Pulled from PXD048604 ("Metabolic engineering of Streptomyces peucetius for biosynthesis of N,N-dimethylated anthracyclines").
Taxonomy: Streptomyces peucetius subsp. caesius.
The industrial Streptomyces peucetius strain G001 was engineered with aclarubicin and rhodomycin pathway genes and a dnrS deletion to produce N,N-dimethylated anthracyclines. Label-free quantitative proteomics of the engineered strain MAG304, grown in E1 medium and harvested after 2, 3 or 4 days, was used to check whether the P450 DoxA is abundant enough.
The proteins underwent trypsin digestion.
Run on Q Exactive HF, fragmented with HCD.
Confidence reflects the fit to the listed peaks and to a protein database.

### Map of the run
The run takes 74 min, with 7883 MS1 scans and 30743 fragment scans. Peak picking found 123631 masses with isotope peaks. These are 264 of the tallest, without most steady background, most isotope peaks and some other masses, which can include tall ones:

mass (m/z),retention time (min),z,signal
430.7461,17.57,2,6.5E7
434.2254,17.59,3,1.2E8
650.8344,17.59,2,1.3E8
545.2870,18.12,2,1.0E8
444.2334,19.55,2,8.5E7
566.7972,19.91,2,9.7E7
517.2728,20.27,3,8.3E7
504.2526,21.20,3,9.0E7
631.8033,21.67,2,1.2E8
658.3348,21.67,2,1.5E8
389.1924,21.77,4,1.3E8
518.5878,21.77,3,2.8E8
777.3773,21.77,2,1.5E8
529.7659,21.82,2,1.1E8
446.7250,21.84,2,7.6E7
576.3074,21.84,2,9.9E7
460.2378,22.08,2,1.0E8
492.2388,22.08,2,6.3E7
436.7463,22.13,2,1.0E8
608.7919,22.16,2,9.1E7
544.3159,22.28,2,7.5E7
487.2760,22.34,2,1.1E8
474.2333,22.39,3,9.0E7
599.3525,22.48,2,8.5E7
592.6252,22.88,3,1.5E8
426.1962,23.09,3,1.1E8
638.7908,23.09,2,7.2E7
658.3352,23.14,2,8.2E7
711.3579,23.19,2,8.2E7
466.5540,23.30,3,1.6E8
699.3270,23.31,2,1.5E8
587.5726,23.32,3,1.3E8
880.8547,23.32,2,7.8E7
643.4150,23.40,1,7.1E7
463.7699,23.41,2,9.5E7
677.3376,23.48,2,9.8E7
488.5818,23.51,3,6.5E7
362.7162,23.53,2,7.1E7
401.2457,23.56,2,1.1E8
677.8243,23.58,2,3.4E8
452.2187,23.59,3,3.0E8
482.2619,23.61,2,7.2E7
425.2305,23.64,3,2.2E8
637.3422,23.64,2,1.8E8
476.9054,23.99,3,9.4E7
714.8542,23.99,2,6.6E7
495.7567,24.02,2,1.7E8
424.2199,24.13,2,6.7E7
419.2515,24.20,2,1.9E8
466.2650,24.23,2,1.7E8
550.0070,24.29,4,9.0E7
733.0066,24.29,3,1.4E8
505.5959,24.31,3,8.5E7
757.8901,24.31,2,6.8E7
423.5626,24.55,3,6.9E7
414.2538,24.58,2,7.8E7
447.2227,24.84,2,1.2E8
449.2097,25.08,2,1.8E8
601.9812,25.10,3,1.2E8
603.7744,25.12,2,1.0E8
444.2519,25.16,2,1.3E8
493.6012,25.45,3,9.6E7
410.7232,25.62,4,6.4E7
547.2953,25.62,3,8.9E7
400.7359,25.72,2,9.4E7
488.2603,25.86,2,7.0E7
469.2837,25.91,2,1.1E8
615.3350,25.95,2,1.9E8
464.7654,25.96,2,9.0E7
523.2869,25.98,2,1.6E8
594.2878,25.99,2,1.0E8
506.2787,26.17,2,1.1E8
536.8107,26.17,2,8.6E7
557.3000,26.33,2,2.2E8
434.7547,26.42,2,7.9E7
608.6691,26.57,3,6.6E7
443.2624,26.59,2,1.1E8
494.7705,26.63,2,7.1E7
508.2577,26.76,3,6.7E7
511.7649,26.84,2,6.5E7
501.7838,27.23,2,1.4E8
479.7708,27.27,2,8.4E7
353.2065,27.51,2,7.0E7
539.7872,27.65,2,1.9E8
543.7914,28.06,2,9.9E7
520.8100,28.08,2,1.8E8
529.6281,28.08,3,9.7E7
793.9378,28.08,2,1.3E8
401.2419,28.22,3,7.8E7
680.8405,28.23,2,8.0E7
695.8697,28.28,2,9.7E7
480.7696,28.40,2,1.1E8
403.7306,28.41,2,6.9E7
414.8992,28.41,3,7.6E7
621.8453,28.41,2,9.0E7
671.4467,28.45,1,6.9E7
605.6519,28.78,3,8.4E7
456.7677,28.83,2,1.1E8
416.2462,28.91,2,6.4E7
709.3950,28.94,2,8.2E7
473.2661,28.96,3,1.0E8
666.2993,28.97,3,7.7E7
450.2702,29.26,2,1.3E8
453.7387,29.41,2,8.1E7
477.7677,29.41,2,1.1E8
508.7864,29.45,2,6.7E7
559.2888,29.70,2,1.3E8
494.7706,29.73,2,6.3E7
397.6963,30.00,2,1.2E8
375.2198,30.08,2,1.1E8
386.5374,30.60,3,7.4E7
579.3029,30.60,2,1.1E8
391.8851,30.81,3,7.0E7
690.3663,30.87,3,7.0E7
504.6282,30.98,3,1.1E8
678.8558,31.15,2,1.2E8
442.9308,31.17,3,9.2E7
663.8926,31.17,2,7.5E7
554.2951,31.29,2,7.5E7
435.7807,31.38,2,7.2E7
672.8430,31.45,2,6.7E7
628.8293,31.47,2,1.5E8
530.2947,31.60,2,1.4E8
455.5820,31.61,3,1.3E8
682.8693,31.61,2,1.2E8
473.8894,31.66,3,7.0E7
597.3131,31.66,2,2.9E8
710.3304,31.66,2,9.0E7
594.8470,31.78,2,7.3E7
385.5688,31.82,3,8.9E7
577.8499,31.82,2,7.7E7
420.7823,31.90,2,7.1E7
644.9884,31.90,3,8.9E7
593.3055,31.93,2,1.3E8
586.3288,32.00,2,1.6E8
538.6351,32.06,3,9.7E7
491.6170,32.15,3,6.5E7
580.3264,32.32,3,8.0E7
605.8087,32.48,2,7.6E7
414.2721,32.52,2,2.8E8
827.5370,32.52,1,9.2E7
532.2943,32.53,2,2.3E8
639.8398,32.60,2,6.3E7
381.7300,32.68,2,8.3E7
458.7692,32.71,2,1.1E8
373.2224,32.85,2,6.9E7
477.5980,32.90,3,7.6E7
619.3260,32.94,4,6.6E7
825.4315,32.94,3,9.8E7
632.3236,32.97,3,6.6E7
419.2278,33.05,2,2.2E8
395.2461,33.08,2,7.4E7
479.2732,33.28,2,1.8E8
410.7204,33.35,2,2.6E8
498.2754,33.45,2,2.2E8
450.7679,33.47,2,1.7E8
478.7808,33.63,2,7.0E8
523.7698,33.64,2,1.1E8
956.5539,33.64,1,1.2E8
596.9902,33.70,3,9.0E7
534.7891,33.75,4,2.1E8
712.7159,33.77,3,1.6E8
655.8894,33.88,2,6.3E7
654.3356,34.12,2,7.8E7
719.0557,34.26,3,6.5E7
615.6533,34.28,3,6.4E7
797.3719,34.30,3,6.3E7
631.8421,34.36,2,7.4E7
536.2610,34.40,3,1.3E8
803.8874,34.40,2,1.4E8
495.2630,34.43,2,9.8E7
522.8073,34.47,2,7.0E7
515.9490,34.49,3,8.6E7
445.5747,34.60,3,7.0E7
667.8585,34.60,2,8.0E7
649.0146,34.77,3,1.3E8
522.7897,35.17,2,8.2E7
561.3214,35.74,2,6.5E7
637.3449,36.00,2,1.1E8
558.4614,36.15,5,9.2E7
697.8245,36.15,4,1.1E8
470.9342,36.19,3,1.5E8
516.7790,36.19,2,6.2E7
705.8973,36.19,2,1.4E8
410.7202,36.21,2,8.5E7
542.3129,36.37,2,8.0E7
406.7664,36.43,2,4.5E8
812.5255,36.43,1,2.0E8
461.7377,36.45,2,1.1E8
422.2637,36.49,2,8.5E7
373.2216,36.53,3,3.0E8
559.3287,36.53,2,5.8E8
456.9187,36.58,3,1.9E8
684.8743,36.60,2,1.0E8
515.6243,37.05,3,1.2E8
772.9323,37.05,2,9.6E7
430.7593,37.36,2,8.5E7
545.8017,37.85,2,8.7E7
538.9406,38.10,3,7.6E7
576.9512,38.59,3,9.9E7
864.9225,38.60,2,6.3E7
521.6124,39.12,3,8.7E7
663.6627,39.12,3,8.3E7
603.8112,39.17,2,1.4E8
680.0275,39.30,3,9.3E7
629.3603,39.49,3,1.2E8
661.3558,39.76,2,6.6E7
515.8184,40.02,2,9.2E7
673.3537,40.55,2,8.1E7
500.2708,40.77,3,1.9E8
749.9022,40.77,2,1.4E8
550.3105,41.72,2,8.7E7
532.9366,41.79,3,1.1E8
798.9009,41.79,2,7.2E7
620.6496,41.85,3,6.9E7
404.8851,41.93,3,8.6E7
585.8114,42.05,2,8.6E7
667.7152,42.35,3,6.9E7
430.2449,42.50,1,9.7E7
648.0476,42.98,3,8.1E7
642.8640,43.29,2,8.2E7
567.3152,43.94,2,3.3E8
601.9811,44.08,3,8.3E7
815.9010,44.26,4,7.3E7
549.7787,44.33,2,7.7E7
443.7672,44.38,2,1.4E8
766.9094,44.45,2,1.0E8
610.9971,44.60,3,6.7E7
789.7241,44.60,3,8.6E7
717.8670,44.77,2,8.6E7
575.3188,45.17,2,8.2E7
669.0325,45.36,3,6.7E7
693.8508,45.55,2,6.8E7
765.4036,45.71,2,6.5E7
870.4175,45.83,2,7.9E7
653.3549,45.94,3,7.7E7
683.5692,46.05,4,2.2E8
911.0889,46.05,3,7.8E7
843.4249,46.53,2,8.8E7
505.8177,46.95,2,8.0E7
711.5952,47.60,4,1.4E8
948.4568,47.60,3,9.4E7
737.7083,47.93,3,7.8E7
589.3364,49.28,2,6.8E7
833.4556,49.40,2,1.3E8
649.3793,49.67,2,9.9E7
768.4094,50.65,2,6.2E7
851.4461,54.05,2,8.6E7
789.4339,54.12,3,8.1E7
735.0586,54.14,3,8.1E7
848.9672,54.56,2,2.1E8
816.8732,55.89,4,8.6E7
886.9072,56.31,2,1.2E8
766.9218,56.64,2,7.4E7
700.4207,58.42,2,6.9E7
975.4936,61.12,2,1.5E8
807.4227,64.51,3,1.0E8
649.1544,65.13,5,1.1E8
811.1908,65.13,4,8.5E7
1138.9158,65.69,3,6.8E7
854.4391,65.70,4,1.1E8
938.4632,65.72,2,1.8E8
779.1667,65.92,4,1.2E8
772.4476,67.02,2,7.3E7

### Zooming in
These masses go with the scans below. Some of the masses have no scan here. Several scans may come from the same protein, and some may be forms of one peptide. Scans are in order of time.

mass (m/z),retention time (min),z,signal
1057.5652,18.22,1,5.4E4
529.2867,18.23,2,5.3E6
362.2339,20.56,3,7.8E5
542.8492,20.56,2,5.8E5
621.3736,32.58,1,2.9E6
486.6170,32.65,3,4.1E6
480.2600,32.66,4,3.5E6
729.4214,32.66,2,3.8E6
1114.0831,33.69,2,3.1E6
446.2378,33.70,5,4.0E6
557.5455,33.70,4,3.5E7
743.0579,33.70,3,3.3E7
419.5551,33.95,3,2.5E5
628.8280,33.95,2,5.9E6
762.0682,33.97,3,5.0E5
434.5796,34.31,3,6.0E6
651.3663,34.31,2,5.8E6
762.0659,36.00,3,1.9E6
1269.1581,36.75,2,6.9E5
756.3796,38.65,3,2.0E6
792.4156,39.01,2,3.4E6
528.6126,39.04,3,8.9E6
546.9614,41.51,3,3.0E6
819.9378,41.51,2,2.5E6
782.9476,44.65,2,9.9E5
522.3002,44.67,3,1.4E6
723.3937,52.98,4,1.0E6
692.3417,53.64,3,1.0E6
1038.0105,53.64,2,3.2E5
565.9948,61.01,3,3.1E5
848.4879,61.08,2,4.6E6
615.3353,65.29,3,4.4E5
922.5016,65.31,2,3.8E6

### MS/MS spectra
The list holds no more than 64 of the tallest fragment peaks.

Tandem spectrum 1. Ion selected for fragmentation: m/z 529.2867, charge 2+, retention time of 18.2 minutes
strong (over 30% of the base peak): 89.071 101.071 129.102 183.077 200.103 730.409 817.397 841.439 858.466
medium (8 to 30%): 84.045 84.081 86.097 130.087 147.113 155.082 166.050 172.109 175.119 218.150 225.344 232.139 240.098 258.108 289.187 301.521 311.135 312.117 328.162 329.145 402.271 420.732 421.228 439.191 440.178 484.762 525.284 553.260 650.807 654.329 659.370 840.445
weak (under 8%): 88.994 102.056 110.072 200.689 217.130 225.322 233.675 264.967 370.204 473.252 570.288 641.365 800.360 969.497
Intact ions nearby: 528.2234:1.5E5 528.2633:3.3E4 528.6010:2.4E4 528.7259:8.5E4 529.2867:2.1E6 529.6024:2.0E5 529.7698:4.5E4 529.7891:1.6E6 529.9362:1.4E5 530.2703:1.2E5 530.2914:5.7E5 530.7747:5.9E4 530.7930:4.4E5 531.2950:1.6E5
Peak identities:
y1 +K	147.113
y2 +A	218.150
y3 +A	289.187
y4 +I	402.271
y6 +EQ	659.370
y7 +A	730.409
y8 +Q	858.466
b2 +AQ	200.103
b3 +Q	328.162
y1-H2O	129.102
y1-NH3	130.087
y6-H2O	641.365
y8-NH3	841.439
y8-H2O++	420.732
y8-NH3++	421.228
y9-NH3	969.497
y9-H2O++	484.762
b2-NH3	183.077
b3-NH3	311.135
a2	172.109
int. EQ-H2O	240.098
int. EQ	258.108
int. QAE	329.145
imm(E-H2O)	84.045
imm(K-NH3)	84.081
imm(L/I)	86.097
imm(Q)	101.071
imm(E)	102.056
Putative IDs: {"AQQAEQIAAK": "99%"}

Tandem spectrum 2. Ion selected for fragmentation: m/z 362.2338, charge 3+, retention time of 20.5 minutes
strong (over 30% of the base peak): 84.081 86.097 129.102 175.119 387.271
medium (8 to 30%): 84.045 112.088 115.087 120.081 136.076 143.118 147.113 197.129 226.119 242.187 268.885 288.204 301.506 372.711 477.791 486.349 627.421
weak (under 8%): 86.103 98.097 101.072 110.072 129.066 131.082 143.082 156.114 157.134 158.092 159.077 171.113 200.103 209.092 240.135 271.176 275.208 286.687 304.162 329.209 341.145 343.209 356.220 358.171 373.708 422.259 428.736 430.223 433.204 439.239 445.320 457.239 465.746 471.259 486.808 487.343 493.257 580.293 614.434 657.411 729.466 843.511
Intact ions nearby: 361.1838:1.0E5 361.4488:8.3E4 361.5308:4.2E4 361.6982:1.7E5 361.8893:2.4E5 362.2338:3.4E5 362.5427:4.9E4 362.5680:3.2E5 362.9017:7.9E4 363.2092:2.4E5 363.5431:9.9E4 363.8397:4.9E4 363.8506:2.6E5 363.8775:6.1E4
Peak identities:
y1 +R	175.119
y2 +L	288.204
y3 +V	387.271
y4 +V	486.349
y5 +K	614.434
y6 +D	729.466
y7 +N	843.511
y7++	422.259
b2 +LK	242.187
b4 +ND	471.259
y1-NH3	158.092
y2-NH3	271.176
y8-NH3++	477.791
int. KND	358.171
int. NDKV	457.239
imm(K-NH3)	84.081
imm(L/I)	86.097
imm(R-NH3)	112.088
Putative IDs: {"LKNDKVVLR": "99%"}

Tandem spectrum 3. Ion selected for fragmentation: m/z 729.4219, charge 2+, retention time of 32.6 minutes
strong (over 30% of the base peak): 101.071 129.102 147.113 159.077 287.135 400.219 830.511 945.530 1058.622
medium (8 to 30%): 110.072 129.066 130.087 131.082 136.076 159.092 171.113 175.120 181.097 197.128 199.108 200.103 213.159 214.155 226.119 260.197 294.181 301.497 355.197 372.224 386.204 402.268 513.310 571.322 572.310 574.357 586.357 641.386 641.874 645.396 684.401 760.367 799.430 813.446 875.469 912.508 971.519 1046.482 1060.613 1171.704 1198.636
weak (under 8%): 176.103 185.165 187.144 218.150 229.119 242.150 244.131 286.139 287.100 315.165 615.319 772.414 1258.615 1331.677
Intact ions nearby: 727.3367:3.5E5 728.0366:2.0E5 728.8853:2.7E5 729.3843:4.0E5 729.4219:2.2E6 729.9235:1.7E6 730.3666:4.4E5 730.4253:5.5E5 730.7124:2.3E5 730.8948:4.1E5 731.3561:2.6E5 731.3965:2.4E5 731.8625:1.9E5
Peak identities:
y1 +K	147.113
y2 +I	260.197
y4 +AA	402.268
y6 +TA	574.357
y7 +A	645.396
y9 +GK	830.511
y10 +D	945.530
y11 +L	1058.622
y12 +I	1171.704
y12++	586.357
b2 +SA	159.077
b3 +Q	287.135
b4 +I	400.219
b8	813.446
b13	1198.636
y1-H2O	129.102
y1-NH3	130.087
y13-H2O++	641.386
y13-NH3++	641.874
a2	131.082
a4	372.224
int. AQ	200.103
int. QI-CO	214.155
int. ATA-H2O	226.119
int. LD	229.119
int. QI	242.150
int. ATA	244.131
int. LDG	286.139
int. ATAA	315.165
imm(Q)	101.071
Putative IDs: {"SAQILDGKATAAAIK": "99%"}

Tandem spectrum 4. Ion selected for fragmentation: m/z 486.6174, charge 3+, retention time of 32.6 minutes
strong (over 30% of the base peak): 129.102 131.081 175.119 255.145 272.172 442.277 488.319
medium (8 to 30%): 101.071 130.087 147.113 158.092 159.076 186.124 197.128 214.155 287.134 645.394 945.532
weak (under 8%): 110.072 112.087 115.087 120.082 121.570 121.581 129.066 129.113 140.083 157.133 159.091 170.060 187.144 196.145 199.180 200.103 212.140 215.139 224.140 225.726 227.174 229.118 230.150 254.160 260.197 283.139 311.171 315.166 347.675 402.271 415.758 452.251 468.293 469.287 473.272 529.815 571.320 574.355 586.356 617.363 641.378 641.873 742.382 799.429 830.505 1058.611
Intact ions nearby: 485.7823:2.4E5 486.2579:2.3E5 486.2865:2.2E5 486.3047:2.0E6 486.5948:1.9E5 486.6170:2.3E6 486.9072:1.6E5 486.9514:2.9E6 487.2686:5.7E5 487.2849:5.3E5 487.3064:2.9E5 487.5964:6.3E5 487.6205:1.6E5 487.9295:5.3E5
The same neutral mass as scan 3, in a different charge state and at about the same time. The peaks in common include that scan's y2, y4, y6, y7, y9, y10, y11 and y12++.
Peak identities:
y1 +K	147.113
y2 +I	260.197
y4 +AA	402.271
y6 +TA	574.355
y7 +A	645.394
y9 +GK	830.505
y9++	415.758
y10 +D	945.532
y10++	473.272
y11 +L	1058.611
y11++	529.815
y12++ +I	586.356
b2 +SA	159.076
b3 +Q	287.134
y1-H2O	129.102
y1-NH3	130.087
y13-H2O++	641.378
y13-NH3++	641.873
a2	131.081
int. ATAA	315.166
imm(Q)	101.071
Putative IDs: {"SAQILDGKATAAAIK": "99%"}

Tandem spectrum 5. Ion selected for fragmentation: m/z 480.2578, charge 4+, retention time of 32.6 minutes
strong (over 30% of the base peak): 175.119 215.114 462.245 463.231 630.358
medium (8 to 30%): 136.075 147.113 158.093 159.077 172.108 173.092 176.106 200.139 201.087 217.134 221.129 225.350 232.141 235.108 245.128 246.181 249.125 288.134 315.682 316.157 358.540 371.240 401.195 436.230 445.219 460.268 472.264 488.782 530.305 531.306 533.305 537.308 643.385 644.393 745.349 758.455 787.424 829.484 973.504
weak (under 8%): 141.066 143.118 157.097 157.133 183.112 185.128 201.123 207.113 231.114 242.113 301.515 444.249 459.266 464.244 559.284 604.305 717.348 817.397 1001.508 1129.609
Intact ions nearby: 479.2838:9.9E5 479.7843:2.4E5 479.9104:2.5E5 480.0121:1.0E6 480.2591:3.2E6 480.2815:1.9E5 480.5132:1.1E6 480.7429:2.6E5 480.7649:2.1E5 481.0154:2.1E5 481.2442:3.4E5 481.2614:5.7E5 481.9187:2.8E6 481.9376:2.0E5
Peak identities:
y1 +R	175.119
y5	533.305
y6 +P	630.358
y6++	315.682
y7 +K	758.455
y8 +A	829.484
y9++ +F	488.782
y10++ +P	537.308
y10+++	358.540
b2 +GT	159.077
b7	745.349
b13+++	462.245
y1-NH3	158.093
y3-H2O	371.240
b2-H2O	141.066
b3-H2O	242.113
a7	717.348
Putative IDs: {"GTTAEREVPFAKPGSLTR with an M+1 precursor": "90%"}

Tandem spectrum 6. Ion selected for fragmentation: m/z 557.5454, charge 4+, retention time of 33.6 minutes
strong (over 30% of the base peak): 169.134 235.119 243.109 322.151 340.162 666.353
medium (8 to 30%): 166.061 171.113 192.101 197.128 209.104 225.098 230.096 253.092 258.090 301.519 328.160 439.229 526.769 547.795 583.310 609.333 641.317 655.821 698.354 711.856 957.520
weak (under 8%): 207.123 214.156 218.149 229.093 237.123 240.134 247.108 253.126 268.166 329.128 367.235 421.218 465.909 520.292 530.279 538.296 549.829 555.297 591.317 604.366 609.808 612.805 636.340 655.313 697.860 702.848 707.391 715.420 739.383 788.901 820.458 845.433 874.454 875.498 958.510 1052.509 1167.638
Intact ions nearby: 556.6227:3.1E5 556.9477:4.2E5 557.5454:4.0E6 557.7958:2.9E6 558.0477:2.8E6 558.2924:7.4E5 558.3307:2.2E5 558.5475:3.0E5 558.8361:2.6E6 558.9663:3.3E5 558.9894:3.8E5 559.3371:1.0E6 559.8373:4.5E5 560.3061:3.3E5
Peak identities:
y2 +HS	243.109
y3 +P	340.162
y4 +V	439.229
y5 +V	538.296
y6 +A	609.333
b2 +IG	171.113
b7	636.340
b8 +A	707.391
b9 +L	820.458
b10 +H	957.520
b11++ +H	547.795
b12++ +A	583.310
b14++ +PC[Carbamidomethyl]	711.856
b17++ +PVA	845.433
y2-H2O	225.098
y3-H2O	322.151
y4-H2O	421.218
y5-H2O	520.292
y6-H2O	591.317
b3-H2O	240.134
b14-H2O++	702.848
int. PV-CO	169.134
int. PV	197.128
int. PH-CO	207.123
int. AH	209.104
int. PC[Carbamidomethyl]-CO	230.096
int. PH	235.119
int. PC[Carbamidomethyl]	258.090
int. PVA	268.166
int. APC[Carbamidomethyl]	329.128
int. PVAV	367.235
Putative IDs: {"IGSVAHAALHHAPC[Carbamidomethyl]PVAVVPHS": "99%"}

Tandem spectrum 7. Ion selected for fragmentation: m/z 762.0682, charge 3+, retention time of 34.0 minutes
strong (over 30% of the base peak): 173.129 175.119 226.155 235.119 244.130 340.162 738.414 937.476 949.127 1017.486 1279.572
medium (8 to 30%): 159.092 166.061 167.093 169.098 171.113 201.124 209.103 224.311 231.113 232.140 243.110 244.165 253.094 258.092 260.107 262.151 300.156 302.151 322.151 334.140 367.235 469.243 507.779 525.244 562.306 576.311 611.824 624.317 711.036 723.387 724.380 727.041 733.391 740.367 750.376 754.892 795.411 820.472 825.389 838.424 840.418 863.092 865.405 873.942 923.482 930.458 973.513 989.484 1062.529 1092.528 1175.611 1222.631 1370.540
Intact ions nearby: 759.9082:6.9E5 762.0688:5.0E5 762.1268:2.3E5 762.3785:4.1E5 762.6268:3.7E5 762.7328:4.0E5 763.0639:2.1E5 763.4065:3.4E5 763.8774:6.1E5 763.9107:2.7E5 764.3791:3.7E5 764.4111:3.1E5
Against scan 6, the neutral mass is about 57.03 Da heavier. Shared peaks include that scan's b2, b9, y2 and y3. Moved by the same mass, divided by the ion's charge: scan 6's b11++ to 576.311, b12++ to 611.824, b14++ to 740.367, b17++ to 873.942.
Peak identities:
y2 +HS	243.110
y3 +P	340.162
y10	1062.529
b2 +IG	171.113
b9	820.472
b10++ +H[Carbamidomethyl]	507.779
b11++ +H	576.311
b12 +A	1222.631
b12++	611.824
b14++ +PC[Carbamidomethyl]	740.367
b16++ +PV	838.424
b17++ +A	873.942
b18++ +V	923.482
y3-H2O	322.151
int. GSV	244.130
int. PVAV	367.235
int. PC[Carbamidomethyl]PVAV	624.317
Putative IDs: {"IGSVAHAALH[Carbamidomethyl]HAPC[Carbamidomethyl]PVAVVPHS": "70%", "IGSVAHAALHH[Carbamidomethyl]APC[Carbamidomethyl]PVAVVPHS": "10%", "IGSVAH[Carbamidomethyl]AALHHAPC[Carbamidomethyl]PVAVVPHS": "10%"}

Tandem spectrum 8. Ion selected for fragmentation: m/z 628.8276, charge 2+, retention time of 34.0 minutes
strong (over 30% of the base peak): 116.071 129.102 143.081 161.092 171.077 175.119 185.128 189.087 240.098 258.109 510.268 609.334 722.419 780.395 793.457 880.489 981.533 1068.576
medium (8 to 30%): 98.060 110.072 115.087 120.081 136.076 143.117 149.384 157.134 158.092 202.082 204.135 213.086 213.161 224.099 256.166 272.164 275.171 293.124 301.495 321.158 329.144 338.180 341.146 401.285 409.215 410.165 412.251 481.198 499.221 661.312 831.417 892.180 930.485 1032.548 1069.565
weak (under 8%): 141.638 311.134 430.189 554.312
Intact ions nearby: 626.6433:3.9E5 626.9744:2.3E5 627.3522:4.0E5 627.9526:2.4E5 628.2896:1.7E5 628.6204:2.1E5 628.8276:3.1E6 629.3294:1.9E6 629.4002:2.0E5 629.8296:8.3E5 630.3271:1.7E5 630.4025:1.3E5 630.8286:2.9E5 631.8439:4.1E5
Peak identities:
y1 +R	175.119
y2 +Y	338.180
y3 +A	409.215
y4 +T	510.268
y5 +V	609.334
y6 +L	722.419
y7 +A	793.457
y8 +S	880.489
y9 +T	981.533
y10 +S	1068.576
b2 +ST	189.087
y1-NH3	158.092
y2-NH3	321.158
b2-H2O	171.077
b3-H2O	258.109
a2	161.092
int. AL-CO	157.134
int. AL	185.128
int. LV	213.161
imm(Y)	136.076
Putative IDs: {"STSTSALVTAYR": "99%"}

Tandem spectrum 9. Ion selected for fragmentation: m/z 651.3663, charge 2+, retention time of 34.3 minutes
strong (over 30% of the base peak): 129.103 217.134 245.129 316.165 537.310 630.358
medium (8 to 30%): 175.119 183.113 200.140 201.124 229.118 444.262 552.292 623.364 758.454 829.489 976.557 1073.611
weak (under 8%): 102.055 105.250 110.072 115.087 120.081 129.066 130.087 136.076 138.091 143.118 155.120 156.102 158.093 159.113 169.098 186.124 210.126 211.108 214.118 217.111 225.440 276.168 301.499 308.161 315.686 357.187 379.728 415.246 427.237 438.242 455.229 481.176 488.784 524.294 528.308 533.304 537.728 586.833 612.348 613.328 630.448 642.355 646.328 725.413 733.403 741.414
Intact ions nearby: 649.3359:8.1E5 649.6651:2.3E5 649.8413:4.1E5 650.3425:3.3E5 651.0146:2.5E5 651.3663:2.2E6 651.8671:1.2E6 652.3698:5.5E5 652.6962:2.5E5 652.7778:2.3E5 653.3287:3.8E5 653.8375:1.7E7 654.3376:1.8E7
Peak identities:
y1 +R	175.119
y2 +T	276.168
y5 +GSL	533.304
y6 +P	630.358
y6++	315.686
y7 +K	758.454
y7++	379.728
y8 +A	829.489
y8++	415.246
y9 +F	976.557
y9++	488.784
y10 +P	1073.611
y10++	537.310
b2 +EV	229.118
y1-NH3	158.093
y6-H2O	612.348
y6-NH3	613.328
y7-NH3	741.414
y10-H2O++	528.308
b2-H2O	211.108
b3-H2O	308.161
b4-H2O	455.229
a1	102.055
a2	201.124
prec-H2O++	642.355
int. AK	200.140
int. PF-CO	217.134
int. PF	245.129
int. PFA	316.165
int. PFAK	444.262
imm(F)	120.081
Putative IDs: {"EVPFAKPGSLTR": "99%"}

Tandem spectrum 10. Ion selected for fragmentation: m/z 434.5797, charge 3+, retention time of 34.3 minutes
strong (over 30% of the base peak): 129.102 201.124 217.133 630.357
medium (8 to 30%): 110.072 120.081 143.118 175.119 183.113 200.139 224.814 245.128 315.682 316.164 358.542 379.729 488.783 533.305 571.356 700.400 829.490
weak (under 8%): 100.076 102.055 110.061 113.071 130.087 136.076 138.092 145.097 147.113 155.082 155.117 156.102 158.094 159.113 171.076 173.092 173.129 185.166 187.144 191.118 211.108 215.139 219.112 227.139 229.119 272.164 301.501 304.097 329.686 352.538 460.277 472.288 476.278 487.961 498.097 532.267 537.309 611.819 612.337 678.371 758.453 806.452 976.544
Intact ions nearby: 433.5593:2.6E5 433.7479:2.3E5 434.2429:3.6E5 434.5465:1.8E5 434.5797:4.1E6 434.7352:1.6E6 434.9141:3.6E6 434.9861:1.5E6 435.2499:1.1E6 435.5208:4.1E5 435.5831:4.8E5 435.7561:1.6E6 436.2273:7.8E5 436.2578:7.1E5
The same neutral mass as scan 9, in a different charge state and at about the same time. The peaks in common include scan 9's y5, y6, y6++, y7, y7++, y8, y9++ and y10++.
Peak identities:
y1 +R	175.119
y4 +SLT	476.278
y5 +G	533.305
y6 +P	630.357
y6++	315.682
y7 +K	758.453
y7++	379.729
y8 +A	829.490
y9++ +F	488.783
y10++ +P	537.309
y10+++	358.542
b2 +EV	229.119
y1-NH3	158.094
b2-H2O	211.108
a1	102.055
a2	201.124
int. PG	155.082
int. LT-CO	187.144
int. FA-CO	191.118
int. AK	200.139
int. LT	215.139
int. PF-CO	217.133
int. FA	219.112
int. PF	245.128
int. PFA	316.164
imm(F)	120.081
Putative IDs: {"EVPFAKPGSLTR": "99%"}

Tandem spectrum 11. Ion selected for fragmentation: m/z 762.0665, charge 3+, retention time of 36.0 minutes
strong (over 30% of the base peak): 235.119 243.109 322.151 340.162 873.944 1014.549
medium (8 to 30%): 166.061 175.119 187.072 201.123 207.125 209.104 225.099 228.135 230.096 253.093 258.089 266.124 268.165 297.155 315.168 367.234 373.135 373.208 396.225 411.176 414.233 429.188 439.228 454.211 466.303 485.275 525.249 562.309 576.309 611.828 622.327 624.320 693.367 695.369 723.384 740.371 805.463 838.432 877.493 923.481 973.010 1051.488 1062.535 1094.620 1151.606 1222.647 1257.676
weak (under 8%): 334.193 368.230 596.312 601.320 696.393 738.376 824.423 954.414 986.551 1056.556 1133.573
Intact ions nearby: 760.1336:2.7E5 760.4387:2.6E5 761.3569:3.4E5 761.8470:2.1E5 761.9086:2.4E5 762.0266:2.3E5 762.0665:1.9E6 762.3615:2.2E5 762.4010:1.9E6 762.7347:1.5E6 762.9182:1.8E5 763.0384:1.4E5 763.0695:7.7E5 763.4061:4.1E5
Compared with scan 6, this peptide measures about 57.03 Da heavier. The peaks in common include that scan's y2, y3 and y4. Moved by the same mass, divided by the ion's charge: that scan's b2 to 228.135, b7 to 693.367, b9 to 877.493, b10 to 1014.549, b11++ to 576.309.
Peak identities:
y2 +HS	243.109
y3 +P	340.162
y4 +V	439.228
y8	805.463
y10 +PC[Carbamidomethyl]	1062.535
y11 +A	1133.573
b2 +[Carbamidomethyl]-IG	228.135
b3 +S	315.168
b4 +V	414.233
b5 +A	485.275
b6 +H	622.327
b7 +A	693.367
b9 +AL	877.493
b10 +H	1014.549
b11 +H	1151.606
b11++	576.309
b12 +A	1222.647
b12++	611.828
b14++ +PC[Carbamidomethyl]	740.371
b16++ +PV	838.432
b17++ +A	873.944
b18++ +V	923.481
b19++ +V	973.010
y2-H2O	225.099
y3-H2O	322.151
b3-H2O	297.155
b4-H2O	396.225
a10	986.551
int. PH-CO	207.125
int. AH	209.104
int. PC[Carbamidomethyl]-CO	230.096
int. PH	235.119
int. PC[Carbamidomethyl]	258.089
int. PVA	268.165
int. PVAV	367.234
int. PC[Carbamidomethyl]PV	454.211
int. PVAVV	466.303
int. PC[Carbamidomethyl]PVA	525.249
int. PC[Carbamidomethyl]PVAV	624.320
Putative IDs: {"[Carbamidomethyl]-IGSVAHAALHHAPC[Carbamidomethyl]PVAVVPHS": "75%"}

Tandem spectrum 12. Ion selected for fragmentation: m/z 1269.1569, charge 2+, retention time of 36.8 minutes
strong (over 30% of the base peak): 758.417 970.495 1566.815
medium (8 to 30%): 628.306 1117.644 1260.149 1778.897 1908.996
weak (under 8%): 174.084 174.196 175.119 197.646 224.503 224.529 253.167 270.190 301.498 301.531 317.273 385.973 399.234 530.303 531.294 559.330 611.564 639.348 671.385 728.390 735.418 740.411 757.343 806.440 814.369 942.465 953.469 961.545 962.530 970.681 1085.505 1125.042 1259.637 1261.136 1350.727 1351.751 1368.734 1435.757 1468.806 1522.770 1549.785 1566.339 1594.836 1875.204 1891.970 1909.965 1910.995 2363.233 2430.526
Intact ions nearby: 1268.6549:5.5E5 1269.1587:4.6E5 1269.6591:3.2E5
Peak identities:
y1 +R	175.119
y7	671.385
y8 +S	758.417
y10 +PD	970.495
y11 +D	1085.505
y16	1594.836
y19 +EGK	1908.996
b2 +LR	270.190
b3 +E	399.234
b6 +GGD	628.306
b7 +E	757.343
b8 +G	814.369
b9 +K	942.465
b13	1350.727
b15 +TD	1566.815
b17 +PD	1778.897
b23++	1125.042
y8-H2O	740.411
y10-NH3	953.469
y19-NH3	1891.970
b2-NH3	253.167
b15-NH3	1549.785
prec-H2O++	1259.637
prec-NH3++	1260.149
Putative IDs: {"LREGGDEGKPVVLTDPDSPAGSALR with an M+1 precursor": "99%"}

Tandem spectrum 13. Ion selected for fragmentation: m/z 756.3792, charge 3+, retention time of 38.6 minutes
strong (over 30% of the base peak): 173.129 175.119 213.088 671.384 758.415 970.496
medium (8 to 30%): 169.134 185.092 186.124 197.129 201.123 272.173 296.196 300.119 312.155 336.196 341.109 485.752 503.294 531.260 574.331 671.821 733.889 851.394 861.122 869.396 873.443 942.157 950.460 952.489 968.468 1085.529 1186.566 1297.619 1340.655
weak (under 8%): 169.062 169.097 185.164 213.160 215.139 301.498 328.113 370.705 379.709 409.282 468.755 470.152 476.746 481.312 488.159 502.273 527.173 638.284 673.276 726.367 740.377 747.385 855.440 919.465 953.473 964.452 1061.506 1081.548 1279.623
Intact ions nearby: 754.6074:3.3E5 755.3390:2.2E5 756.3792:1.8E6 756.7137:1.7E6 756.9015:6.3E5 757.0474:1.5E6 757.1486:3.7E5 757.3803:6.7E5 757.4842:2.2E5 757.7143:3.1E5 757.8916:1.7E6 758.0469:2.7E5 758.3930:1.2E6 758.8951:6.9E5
Peak identities:
y1 +R	175.119
y5	503.294
y6 +A	574.331
y7 +P	671.384
y7++	336.196
y8 +S	758.415
y8++	379.709
y9 +D	873.443
y10 +P	970.496
y10++	485.752
y11 +D	1085.529
y12 +T	1186.566
b5	488.159
b7 +GK	673.276
b9 +PV	869.396
b10 +V	968.468
b11 +L	1081.548
b13 +TD	1297.619
y8-H2O++	370.705
y9-H2O	855.440
y10-H2O	952.489
y10-NH3	953.473
y10-H2O++	476.746
b2-H2O	169.062
b4-H2O	341.109
b5-H2O	470.152
b6-H2O	527.173
b9-H2O	851.394
b10-H2O	950.460
b13-H2O	1279.623
int. PA	169.097
int. PV-CO	169.134
int. SP	185.092
int. VL-CO	185.164
int. GK	186.124
int. PV	197.129
int. DP	213.088
int. VL	213.160
int. LT	215.139
int. PVV	296.196
int. PDS	300.119
int. DPD	328.113
int. PVVL	409.282
Putative IDs: {"EGGDEGKPVVLTDPDSPAGSALR": "99%"}

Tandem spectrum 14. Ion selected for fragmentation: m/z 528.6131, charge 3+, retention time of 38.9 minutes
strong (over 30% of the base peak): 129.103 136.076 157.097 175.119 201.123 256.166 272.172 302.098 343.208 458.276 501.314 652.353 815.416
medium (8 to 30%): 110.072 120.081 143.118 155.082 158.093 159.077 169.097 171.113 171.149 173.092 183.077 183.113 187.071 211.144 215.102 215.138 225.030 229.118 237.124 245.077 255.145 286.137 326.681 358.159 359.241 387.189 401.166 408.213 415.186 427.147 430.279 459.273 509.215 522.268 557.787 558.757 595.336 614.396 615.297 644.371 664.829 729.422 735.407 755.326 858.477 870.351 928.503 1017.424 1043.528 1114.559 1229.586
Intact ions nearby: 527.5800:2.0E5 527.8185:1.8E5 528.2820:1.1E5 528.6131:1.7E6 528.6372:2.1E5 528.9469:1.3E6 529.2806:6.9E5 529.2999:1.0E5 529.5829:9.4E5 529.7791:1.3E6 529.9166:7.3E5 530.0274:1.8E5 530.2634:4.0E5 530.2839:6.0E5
Peak identities:
y1 +R	175.119
y2 +P	272.172
y4 +SV	458.276
y5 +H	595.336
y6 +G	652.353
y6++	326.681
y7 +Y	815.416
y7++	408.213
y8 +I	928.503
y9 +D	1043.528
y9++	522.268
y10 +A	1114.559
y10++	557.787
y11 +D	1229.586
y11++	615.297
y12++ +V	664.829
b2 +VG	157.097
b3 +V	256.166
y1-NH3	158.093
y2-NH3	255.145
a2	129.103
int. DA-CO	159.077
int. DA	187.071
int. DI-CO	201.123
int. VD	215.102
int. DI	229.118
int. DAD	302.098
int. VDAD	401.166
int. DADI	415.186
imm(H)	110.072
imm(Y)	136.076
Putative IDs: {"VGVVDADIYGHSVPR": "99%"}

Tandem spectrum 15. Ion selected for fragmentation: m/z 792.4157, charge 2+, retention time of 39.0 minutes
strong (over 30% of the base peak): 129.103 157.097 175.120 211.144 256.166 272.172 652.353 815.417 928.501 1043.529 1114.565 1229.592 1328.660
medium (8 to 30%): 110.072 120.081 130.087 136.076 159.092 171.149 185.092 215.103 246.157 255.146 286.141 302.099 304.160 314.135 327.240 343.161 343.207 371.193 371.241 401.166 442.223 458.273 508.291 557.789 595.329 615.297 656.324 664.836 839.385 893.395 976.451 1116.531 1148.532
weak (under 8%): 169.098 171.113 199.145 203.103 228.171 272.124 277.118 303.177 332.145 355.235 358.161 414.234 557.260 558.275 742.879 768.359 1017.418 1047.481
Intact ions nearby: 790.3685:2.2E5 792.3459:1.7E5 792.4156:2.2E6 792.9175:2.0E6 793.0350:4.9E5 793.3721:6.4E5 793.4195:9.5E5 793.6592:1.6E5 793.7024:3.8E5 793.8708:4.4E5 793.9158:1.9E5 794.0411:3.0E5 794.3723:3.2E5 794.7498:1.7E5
The same neutral mass as scan 14, in a different charge state and at about the same time. Recurring here: scan 14's y7, y8, y9, y10, y10++, y11, y11++ and y12++.
Peak identities:
y1 +R	175.120
y2 +P	272.172
y3 +V	371.241
y4 +S	458.273
y5 +H	595.329
y6 +G	652.353
y7 +Y	815.417
y8 +I	928.501
y9 +D	1043.529
y10 +A	1114.565
y10++	557.789
y11 +D	1229.592
y11++	615.297
y12 +V	1328.660
y12++	664.836
y14++ +GV	742.879
b2 +VG	157.097
b3 +V	256.166
b4 +V	355.235
b7 +DAD	656.324
y2-NH3	255.146
a2	129.103
a3	228.171
a4	327.240
int. VV-CO	171.149
int. VV	199.145
int. VD	215.103
int. VDA	286.141
int. DAD	302.099
int. GVVD	371.193
int. VDAD	401.166
imm(H)	110.072
imm(Y)	136.076
Putative IDs: {"VGVVDADIYGHSVPR": "99%"}

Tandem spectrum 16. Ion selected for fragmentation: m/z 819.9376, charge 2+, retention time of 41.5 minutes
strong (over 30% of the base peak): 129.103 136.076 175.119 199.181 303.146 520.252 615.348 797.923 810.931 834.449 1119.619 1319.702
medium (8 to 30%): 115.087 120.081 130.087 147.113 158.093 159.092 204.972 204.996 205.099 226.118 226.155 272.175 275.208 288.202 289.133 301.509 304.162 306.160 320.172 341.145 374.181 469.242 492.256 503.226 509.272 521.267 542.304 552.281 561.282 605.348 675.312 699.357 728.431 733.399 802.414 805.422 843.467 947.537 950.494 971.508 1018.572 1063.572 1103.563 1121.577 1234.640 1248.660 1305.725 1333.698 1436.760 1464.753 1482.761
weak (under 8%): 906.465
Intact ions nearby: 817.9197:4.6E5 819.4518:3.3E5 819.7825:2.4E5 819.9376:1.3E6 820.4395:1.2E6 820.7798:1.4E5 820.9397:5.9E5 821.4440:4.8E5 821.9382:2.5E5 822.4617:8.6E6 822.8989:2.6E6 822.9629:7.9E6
Peak identities:
y1 +R	175.119
y2 +M	306.160
y5 +SLV	605.348
y6 +Q	733.399
y7 +T	834.449
y8 +I	947.537
y9 +A	1018.572
y10 +T	1119.619
y11 +E	1248.660
y12 +A	1319.702
b2 +YR	320.172
b4 +AE	520.252
b7 +TAI	805.422
b8 +T	906.465
b10++ +QS	561.282
b11 +L	1234.640
b12 +V	1333.698
b13 +M	1464.753
y1-NH3	158.093
y2-NH3	289.133
b2-NH3	303.146
b3-NH3	374.181
b4-NH3	503.226
b6-NH3	675.312
b10-H2O++	552.281
a4	492.256
a12	1305.725
a13	1436.760
prec-H2O++	810.931
imm(Y)	136.076
Putative IDs: {"YRAETAITQSLVMR": "99%"}

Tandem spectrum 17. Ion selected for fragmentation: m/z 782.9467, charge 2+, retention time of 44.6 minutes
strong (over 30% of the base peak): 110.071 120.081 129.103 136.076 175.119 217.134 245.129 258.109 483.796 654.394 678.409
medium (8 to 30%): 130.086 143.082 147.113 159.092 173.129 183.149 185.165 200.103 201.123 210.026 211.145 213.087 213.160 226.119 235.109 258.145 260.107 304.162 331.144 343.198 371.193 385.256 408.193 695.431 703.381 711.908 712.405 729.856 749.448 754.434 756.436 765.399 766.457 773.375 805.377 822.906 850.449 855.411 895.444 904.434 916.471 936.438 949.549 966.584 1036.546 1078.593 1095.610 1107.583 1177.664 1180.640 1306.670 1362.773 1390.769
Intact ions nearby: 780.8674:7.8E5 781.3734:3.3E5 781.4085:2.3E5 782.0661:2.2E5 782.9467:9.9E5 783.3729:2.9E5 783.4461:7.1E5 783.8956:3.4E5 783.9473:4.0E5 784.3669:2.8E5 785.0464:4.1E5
Peak identities:
y1 +R	175.119
y3 +PL	385.256
y6 +PGR	695.431
y9 +SLA	966.584
y9++	483.796
y12++ +LVE	654.394
y13++ +D	711.908
b2 +AA	143.082
b3 +D	258.109
b4 +L	371.193
b12	1180.640
b14 +PL	1390.769
y6-NH3	678.409
y7-NH3	749.448
y10-NH3	1078.593
y11-NH3	1177.664
a4	343.198
a14	1362.773
int. SL-CO	173.129
int. PL-CO	183.149
int. LV-CO	185.165
int. SL	201.123
int. PL	211.145
int. LV	213.160
int. APG	226.119
y13++ isotope	712.405
Putative IDs: {"AADLVESLAPGRPLR": "99%"}

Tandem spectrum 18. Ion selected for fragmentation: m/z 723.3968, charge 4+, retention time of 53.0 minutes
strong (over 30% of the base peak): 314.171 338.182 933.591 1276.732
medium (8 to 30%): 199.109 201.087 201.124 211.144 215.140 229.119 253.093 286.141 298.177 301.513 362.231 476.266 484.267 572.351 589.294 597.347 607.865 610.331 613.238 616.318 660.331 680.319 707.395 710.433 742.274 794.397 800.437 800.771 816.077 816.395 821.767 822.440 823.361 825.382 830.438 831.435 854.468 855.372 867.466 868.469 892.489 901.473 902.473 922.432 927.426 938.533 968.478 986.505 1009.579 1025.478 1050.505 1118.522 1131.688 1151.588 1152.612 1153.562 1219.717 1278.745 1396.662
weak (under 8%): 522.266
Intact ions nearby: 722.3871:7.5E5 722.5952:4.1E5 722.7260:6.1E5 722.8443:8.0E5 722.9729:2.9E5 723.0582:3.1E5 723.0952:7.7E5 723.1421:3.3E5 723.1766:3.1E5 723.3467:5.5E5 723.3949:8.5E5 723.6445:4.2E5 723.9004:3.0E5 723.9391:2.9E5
Peak identities: none
Putative IDs: no confident match

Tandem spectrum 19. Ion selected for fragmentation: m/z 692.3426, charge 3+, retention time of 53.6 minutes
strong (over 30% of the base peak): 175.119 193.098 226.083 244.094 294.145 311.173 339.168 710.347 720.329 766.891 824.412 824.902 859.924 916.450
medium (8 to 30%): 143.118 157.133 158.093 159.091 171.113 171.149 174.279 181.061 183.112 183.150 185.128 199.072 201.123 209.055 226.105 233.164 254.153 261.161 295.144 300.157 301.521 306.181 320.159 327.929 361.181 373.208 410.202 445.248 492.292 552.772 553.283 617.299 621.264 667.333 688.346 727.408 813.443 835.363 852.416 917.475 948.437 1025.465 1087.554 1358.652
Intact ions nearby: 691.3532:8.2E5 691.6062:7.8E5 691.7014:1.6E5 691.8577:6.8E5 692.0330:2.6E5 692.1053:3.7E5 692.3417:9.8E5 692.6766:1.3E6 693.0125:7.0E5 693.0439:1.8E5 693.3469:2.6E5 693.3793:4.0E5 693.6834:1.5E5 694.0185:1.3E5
Peak identities:
y1 +R	175.119
y3 +AD	361.181
y5 +ME	621.264
y6 +V	720.329
y7 +D	835.363
y8 +L	948.437
y9++ +R	552.772
y10++ +E	617.299
y12++ +SV	710.347
y13++ +L	766.891
y14++ +D	824.412
y15++ +A	859.924
y16++ +I	916.450
b2 +EN	244.094
y1-NH3	158.093
b2-H2O	226.083
b3-H2O	339.168
b4-H2O	410.202
int. IA-CO	157.133
int. LS-H2O	183.112
int. IA	185.128
int. LS	201.123
int. IAD	300.157
Putative IDs: {"ENIADLSVERLDVMEADR": "99%"}

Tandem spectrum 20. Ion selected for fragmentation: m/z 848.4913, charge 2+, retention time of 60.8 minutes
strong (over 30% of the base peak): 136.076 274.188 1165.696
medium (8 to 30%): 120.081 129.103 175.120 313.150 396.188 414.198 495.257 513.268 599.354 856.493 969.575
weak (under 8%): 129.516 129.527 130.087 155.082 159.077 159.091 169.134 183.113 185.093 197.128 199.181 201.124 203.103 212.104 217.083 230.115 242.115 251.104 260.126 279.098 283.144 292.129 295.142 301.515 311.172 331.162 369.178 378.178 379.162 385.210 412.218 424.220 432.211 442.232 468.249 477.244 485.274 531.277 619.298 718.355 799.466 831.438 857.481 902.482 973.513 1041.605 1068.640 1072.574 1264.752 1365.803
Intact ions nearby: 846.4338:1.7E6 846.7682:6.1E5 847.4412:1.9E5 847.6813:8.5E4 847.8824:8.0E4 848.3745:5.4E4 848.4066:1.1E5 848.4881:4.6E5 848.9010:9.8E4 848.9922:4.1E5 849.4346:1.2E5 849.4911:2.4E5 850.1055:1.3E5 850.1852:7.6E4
Peak identities:
y1 +R	175.120
y2 +V	274.188
y5 +PID	599.354
y7 +SI	799.466
y8 +G	856.493
y9 +L	969.575
y10 +V	1068.640
y11 +P	1165.696
y12 +V	1264.752
y13 +T	1365.803
b2 +TT	203.103
b3 +G	260.126
b4 +A	331.162
b5 +T	432.211
b6 +V	531.277
y4-NH3	485.274
b2-H2O	185.093
b3-H2O	242.115
b4-H2O	313.150
b5-H2O	414.198
b6-H2O	513.268
int. TG	159.077
int. VP-CO	169.134
int. TV-H2O	183.113
int. VP	197.128
int. TV	201.124
int. TGA-H2O	212.104
int. TGA	230.115
Putative IDs: {"TTGATVPVLGSIPIDVR": "99%"}

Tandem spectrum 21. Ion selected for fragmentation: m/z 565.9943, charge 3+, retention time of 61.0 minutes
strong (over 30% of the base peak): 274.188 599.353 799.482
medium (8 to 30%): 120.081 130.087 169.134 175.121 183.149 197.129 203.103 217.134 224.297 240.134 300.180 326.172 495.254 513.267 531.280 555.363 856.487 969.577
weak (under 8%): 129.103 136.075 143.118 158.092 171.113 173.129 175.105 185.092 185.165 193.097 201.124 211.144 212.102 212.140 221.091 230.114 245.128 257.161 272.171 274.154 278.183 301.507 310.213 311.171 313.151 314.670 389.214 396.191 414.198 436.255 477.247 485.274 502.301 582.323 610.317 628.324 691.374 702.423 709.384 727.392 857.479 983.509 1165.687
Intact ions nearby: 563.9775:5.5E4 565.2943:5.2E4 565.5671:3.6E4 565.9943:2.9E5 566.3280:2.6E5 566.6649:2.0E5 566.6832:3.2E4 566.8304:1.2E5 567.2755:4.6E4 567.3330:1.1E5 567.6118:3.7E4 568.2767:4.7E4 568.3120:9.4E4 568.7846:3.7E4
Same neutral mass as scan 20, at another charge and at about the same time. The peaks in common include that scan's b6, y1, y2, y5, y7, y8, y9 and y11.
Peak identities:
y1 +R	175.121
y2 +V	274.188
y3 +D	389.214
y4 +I	502.301
y5 +P	599.353
y5++	300.180
y7 +SI	799.482
y8 +G	856.487
y9 +L	969.577
y11 +PV	1165.687
b2 +TT	203.103
b6	531.280
b7 +P	628.324
b8 +V	727.392
y1-NH3	158.092
y2-NH3	257.161
y4-NH3	485.274
y5-NH3	582.323
b2-H2O	185.092
b4-H2O	313.151
b5-H2O	414.198
b6-H2O	513.267
b7-H2O	610.317
b8-H2O	709.384
a2	175.105
int. LG-CO	143.118
int. VP-CO	169.134
int. LG	171.113
int. TV-CO	173.129
int. IP-CO	183.149
int. VP	197.129
int. TV	201.124
int. IP	211.144
int. TGA-H2O	212.102
int. TGA	230.114
int. PVL	310.213
int. PID	326.172
Putative IDs: {"TTGATVPVLGSIPIDVR": "99%"}

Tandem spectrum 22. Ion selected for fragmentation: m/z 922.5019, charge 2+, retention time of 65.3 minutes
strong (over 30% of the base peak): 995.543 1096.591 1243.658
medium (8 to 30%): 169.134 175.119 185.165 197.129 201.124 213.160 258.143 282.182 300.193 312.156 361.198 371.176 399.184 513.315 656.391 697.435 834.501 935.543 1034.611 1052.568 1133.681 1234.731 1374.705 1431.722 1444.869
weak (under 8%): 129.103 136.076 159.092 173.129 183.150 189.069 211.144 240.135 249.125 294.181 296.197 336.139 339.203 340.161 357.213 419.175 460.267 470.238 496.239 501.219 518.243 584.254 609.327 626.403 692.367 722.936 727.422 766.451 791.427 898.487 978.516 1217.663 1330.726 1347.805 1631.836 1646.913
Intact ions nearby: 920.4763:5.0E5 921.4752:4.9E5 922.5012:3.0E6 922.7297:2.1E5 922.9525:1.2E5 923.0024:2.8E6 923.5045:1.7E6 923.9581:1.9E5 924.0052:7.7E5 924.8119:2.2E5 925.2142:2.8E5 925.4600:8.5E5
Peak identities:
y1 +R	175.119
y2 +W	361.198
y3 +V	460.267
y5 +PV	656.391
y6 +A	727.422
y8 +GN	898.487
y9 +P	995.543
y10 +T	1096.591
y11 +F	1243.658
y12 +M	1374.705
y13 +G	1431.722
y15 +SI	1631.836
b2 +VI	213.160
b3 +S	300.193
y9-NH3	978.516
b3-H2O	282.182
a2	185.165
int. PV-CO	169.134
int. IS-CO	173.129
int. GM	189.069
int. PV	197.129
int. IS	201.124
int. SIG-H2O	240.135
int. FT	249.125
int. SIG	258.143
int. PVV	296.197
int. GMF	336.139
int. PGNA	340.161
imm(W)	159.092
Putative IDs: {"VISIGMFTPGNAPVVWR": "99%"}

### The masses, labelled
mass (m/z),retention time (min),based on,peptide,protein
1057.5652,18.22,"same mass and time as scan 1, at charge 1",AQQAEQIAAK,-
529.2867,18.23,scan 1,AQQAEQIAAK,-
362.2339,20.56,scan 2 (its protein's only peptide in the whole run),LKNDKVVLR,ABC transporter substrate-binding protein (A0ABY6I2M3) (rests on one peptide)
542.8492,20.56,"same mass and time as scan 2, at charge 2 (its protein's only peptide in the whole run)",LKNDKVVLR,ABC transporter substrate-binding protein (A0ABY6I2M3) (rests on one peptide)
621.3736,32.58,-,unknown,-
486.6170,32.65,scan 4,SAQILDGKATAAAIK,-
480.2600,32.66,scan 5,GTTAEREVPFAKPGSLTR with an M+1 precursor,Iron-sulfur cluster carrier protein (A0ABY6IE63)
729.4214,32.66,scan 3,SAQILDGKATAAAIK,-
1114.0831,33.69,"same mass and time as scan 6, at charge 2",IGSVAHAALHHAPC[Carbamidomethyl]PVAVVPHS,-
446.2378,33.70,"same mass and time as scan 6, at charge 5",IGSVAHAALHHAPC[Carbamidomethyl]PVAVVPHS,-
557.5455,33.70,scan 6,IGSVAHAALHHAPC[Carbamidomethyl]PVAVVPHS,-
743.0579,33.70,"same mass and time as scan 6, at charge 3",IGSVAHAALHHAPC[Carbamidomethyl]PVAVVPHS,-
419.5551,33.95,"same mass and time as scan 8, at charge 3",STSTSALVTAYR,-
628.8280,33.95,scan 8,STSTSALVTAYR,-
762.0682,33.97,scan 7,IGSVAHAALH[Carbamidomethyl]HAPC[Carbamidomethyl]PVAVVPHS (site uncertain),-
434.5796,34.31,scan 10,EVPFAKPGSLTR,Iron-sulfur cluster carrier protein (A0ABY6IE63)
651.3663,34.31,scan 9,EVPFAKPGSLTR,Iron-sulfur cluster carrier protein (A0ABY6IE63)
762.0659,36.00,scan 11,[Carbamidomethyl]-IGSVAHAALHHAPC[Carbamidomethyl]PVAVVPHS (uncertain),-
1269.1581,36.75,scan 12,LREGGDEGKPVVLTDPDSPAGSALR with an M+1 precursor,Iron-sulfur cluster carrier protein (A0ABY6IE63)
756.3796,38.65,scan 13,EGGDEGKPVVLTDPDSPAGSALR,Iron-sulfur cluster carrier protein (A0ABY6IE63)
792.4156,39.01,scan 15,VGVVDADIYGHSVPR,Iron-sulfur cluster carrier protein (A0ABY6IE63)
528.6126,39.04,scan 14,VGVVDADIYGHSVPR,Iron-sulfur cluster carrier protein (A0ABY6IE63)
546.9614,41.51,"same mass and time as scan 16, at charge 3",YRAETAITQSLVMR,-
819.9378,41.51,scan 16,YRAETAITQSLVMR,-
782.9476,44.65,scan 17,AADLVESLAPGRPLR,-
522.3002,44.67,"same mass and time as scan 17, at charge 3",AADLVESLAPGRPLR,-
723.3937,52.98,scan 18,unknown,-
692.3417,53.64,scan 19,ENIADLSVERLDVMEADR,-
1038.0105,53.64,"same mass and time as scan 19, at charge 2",ENIADLSVERLDVMEADR,-
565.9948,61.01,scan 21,TTGATVPVLGSIPIDVR,Iron-sulfur cluster carrier protein (A0ABY6IE63)
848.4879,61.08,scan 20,TTGATVPVLGSIPIDVR,Iron-sulfur cluster carrier protein (A0ABY6IE63)
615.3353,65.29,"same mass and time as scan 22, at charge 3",VISIGMFTPGNAPVVWR,Iron-sulfur cluster carrier protein (A0ABY6IE63)
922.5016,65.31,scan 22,VISIGMFTPGNAPVVWR,Iron-sulfur cluster carrier protein (A0ABY6IE63)

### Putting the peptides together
- Scans 5, 9, 10, 12, 13, 14, 15, 20, 21 and 22: 7 peptides of Iron-sulfur cluster carrier protein (OGH68_24060, A0ABY6IE63). These scans cover residues 95-112, 143-157, 182-198 and 310-351 of its 377 residues.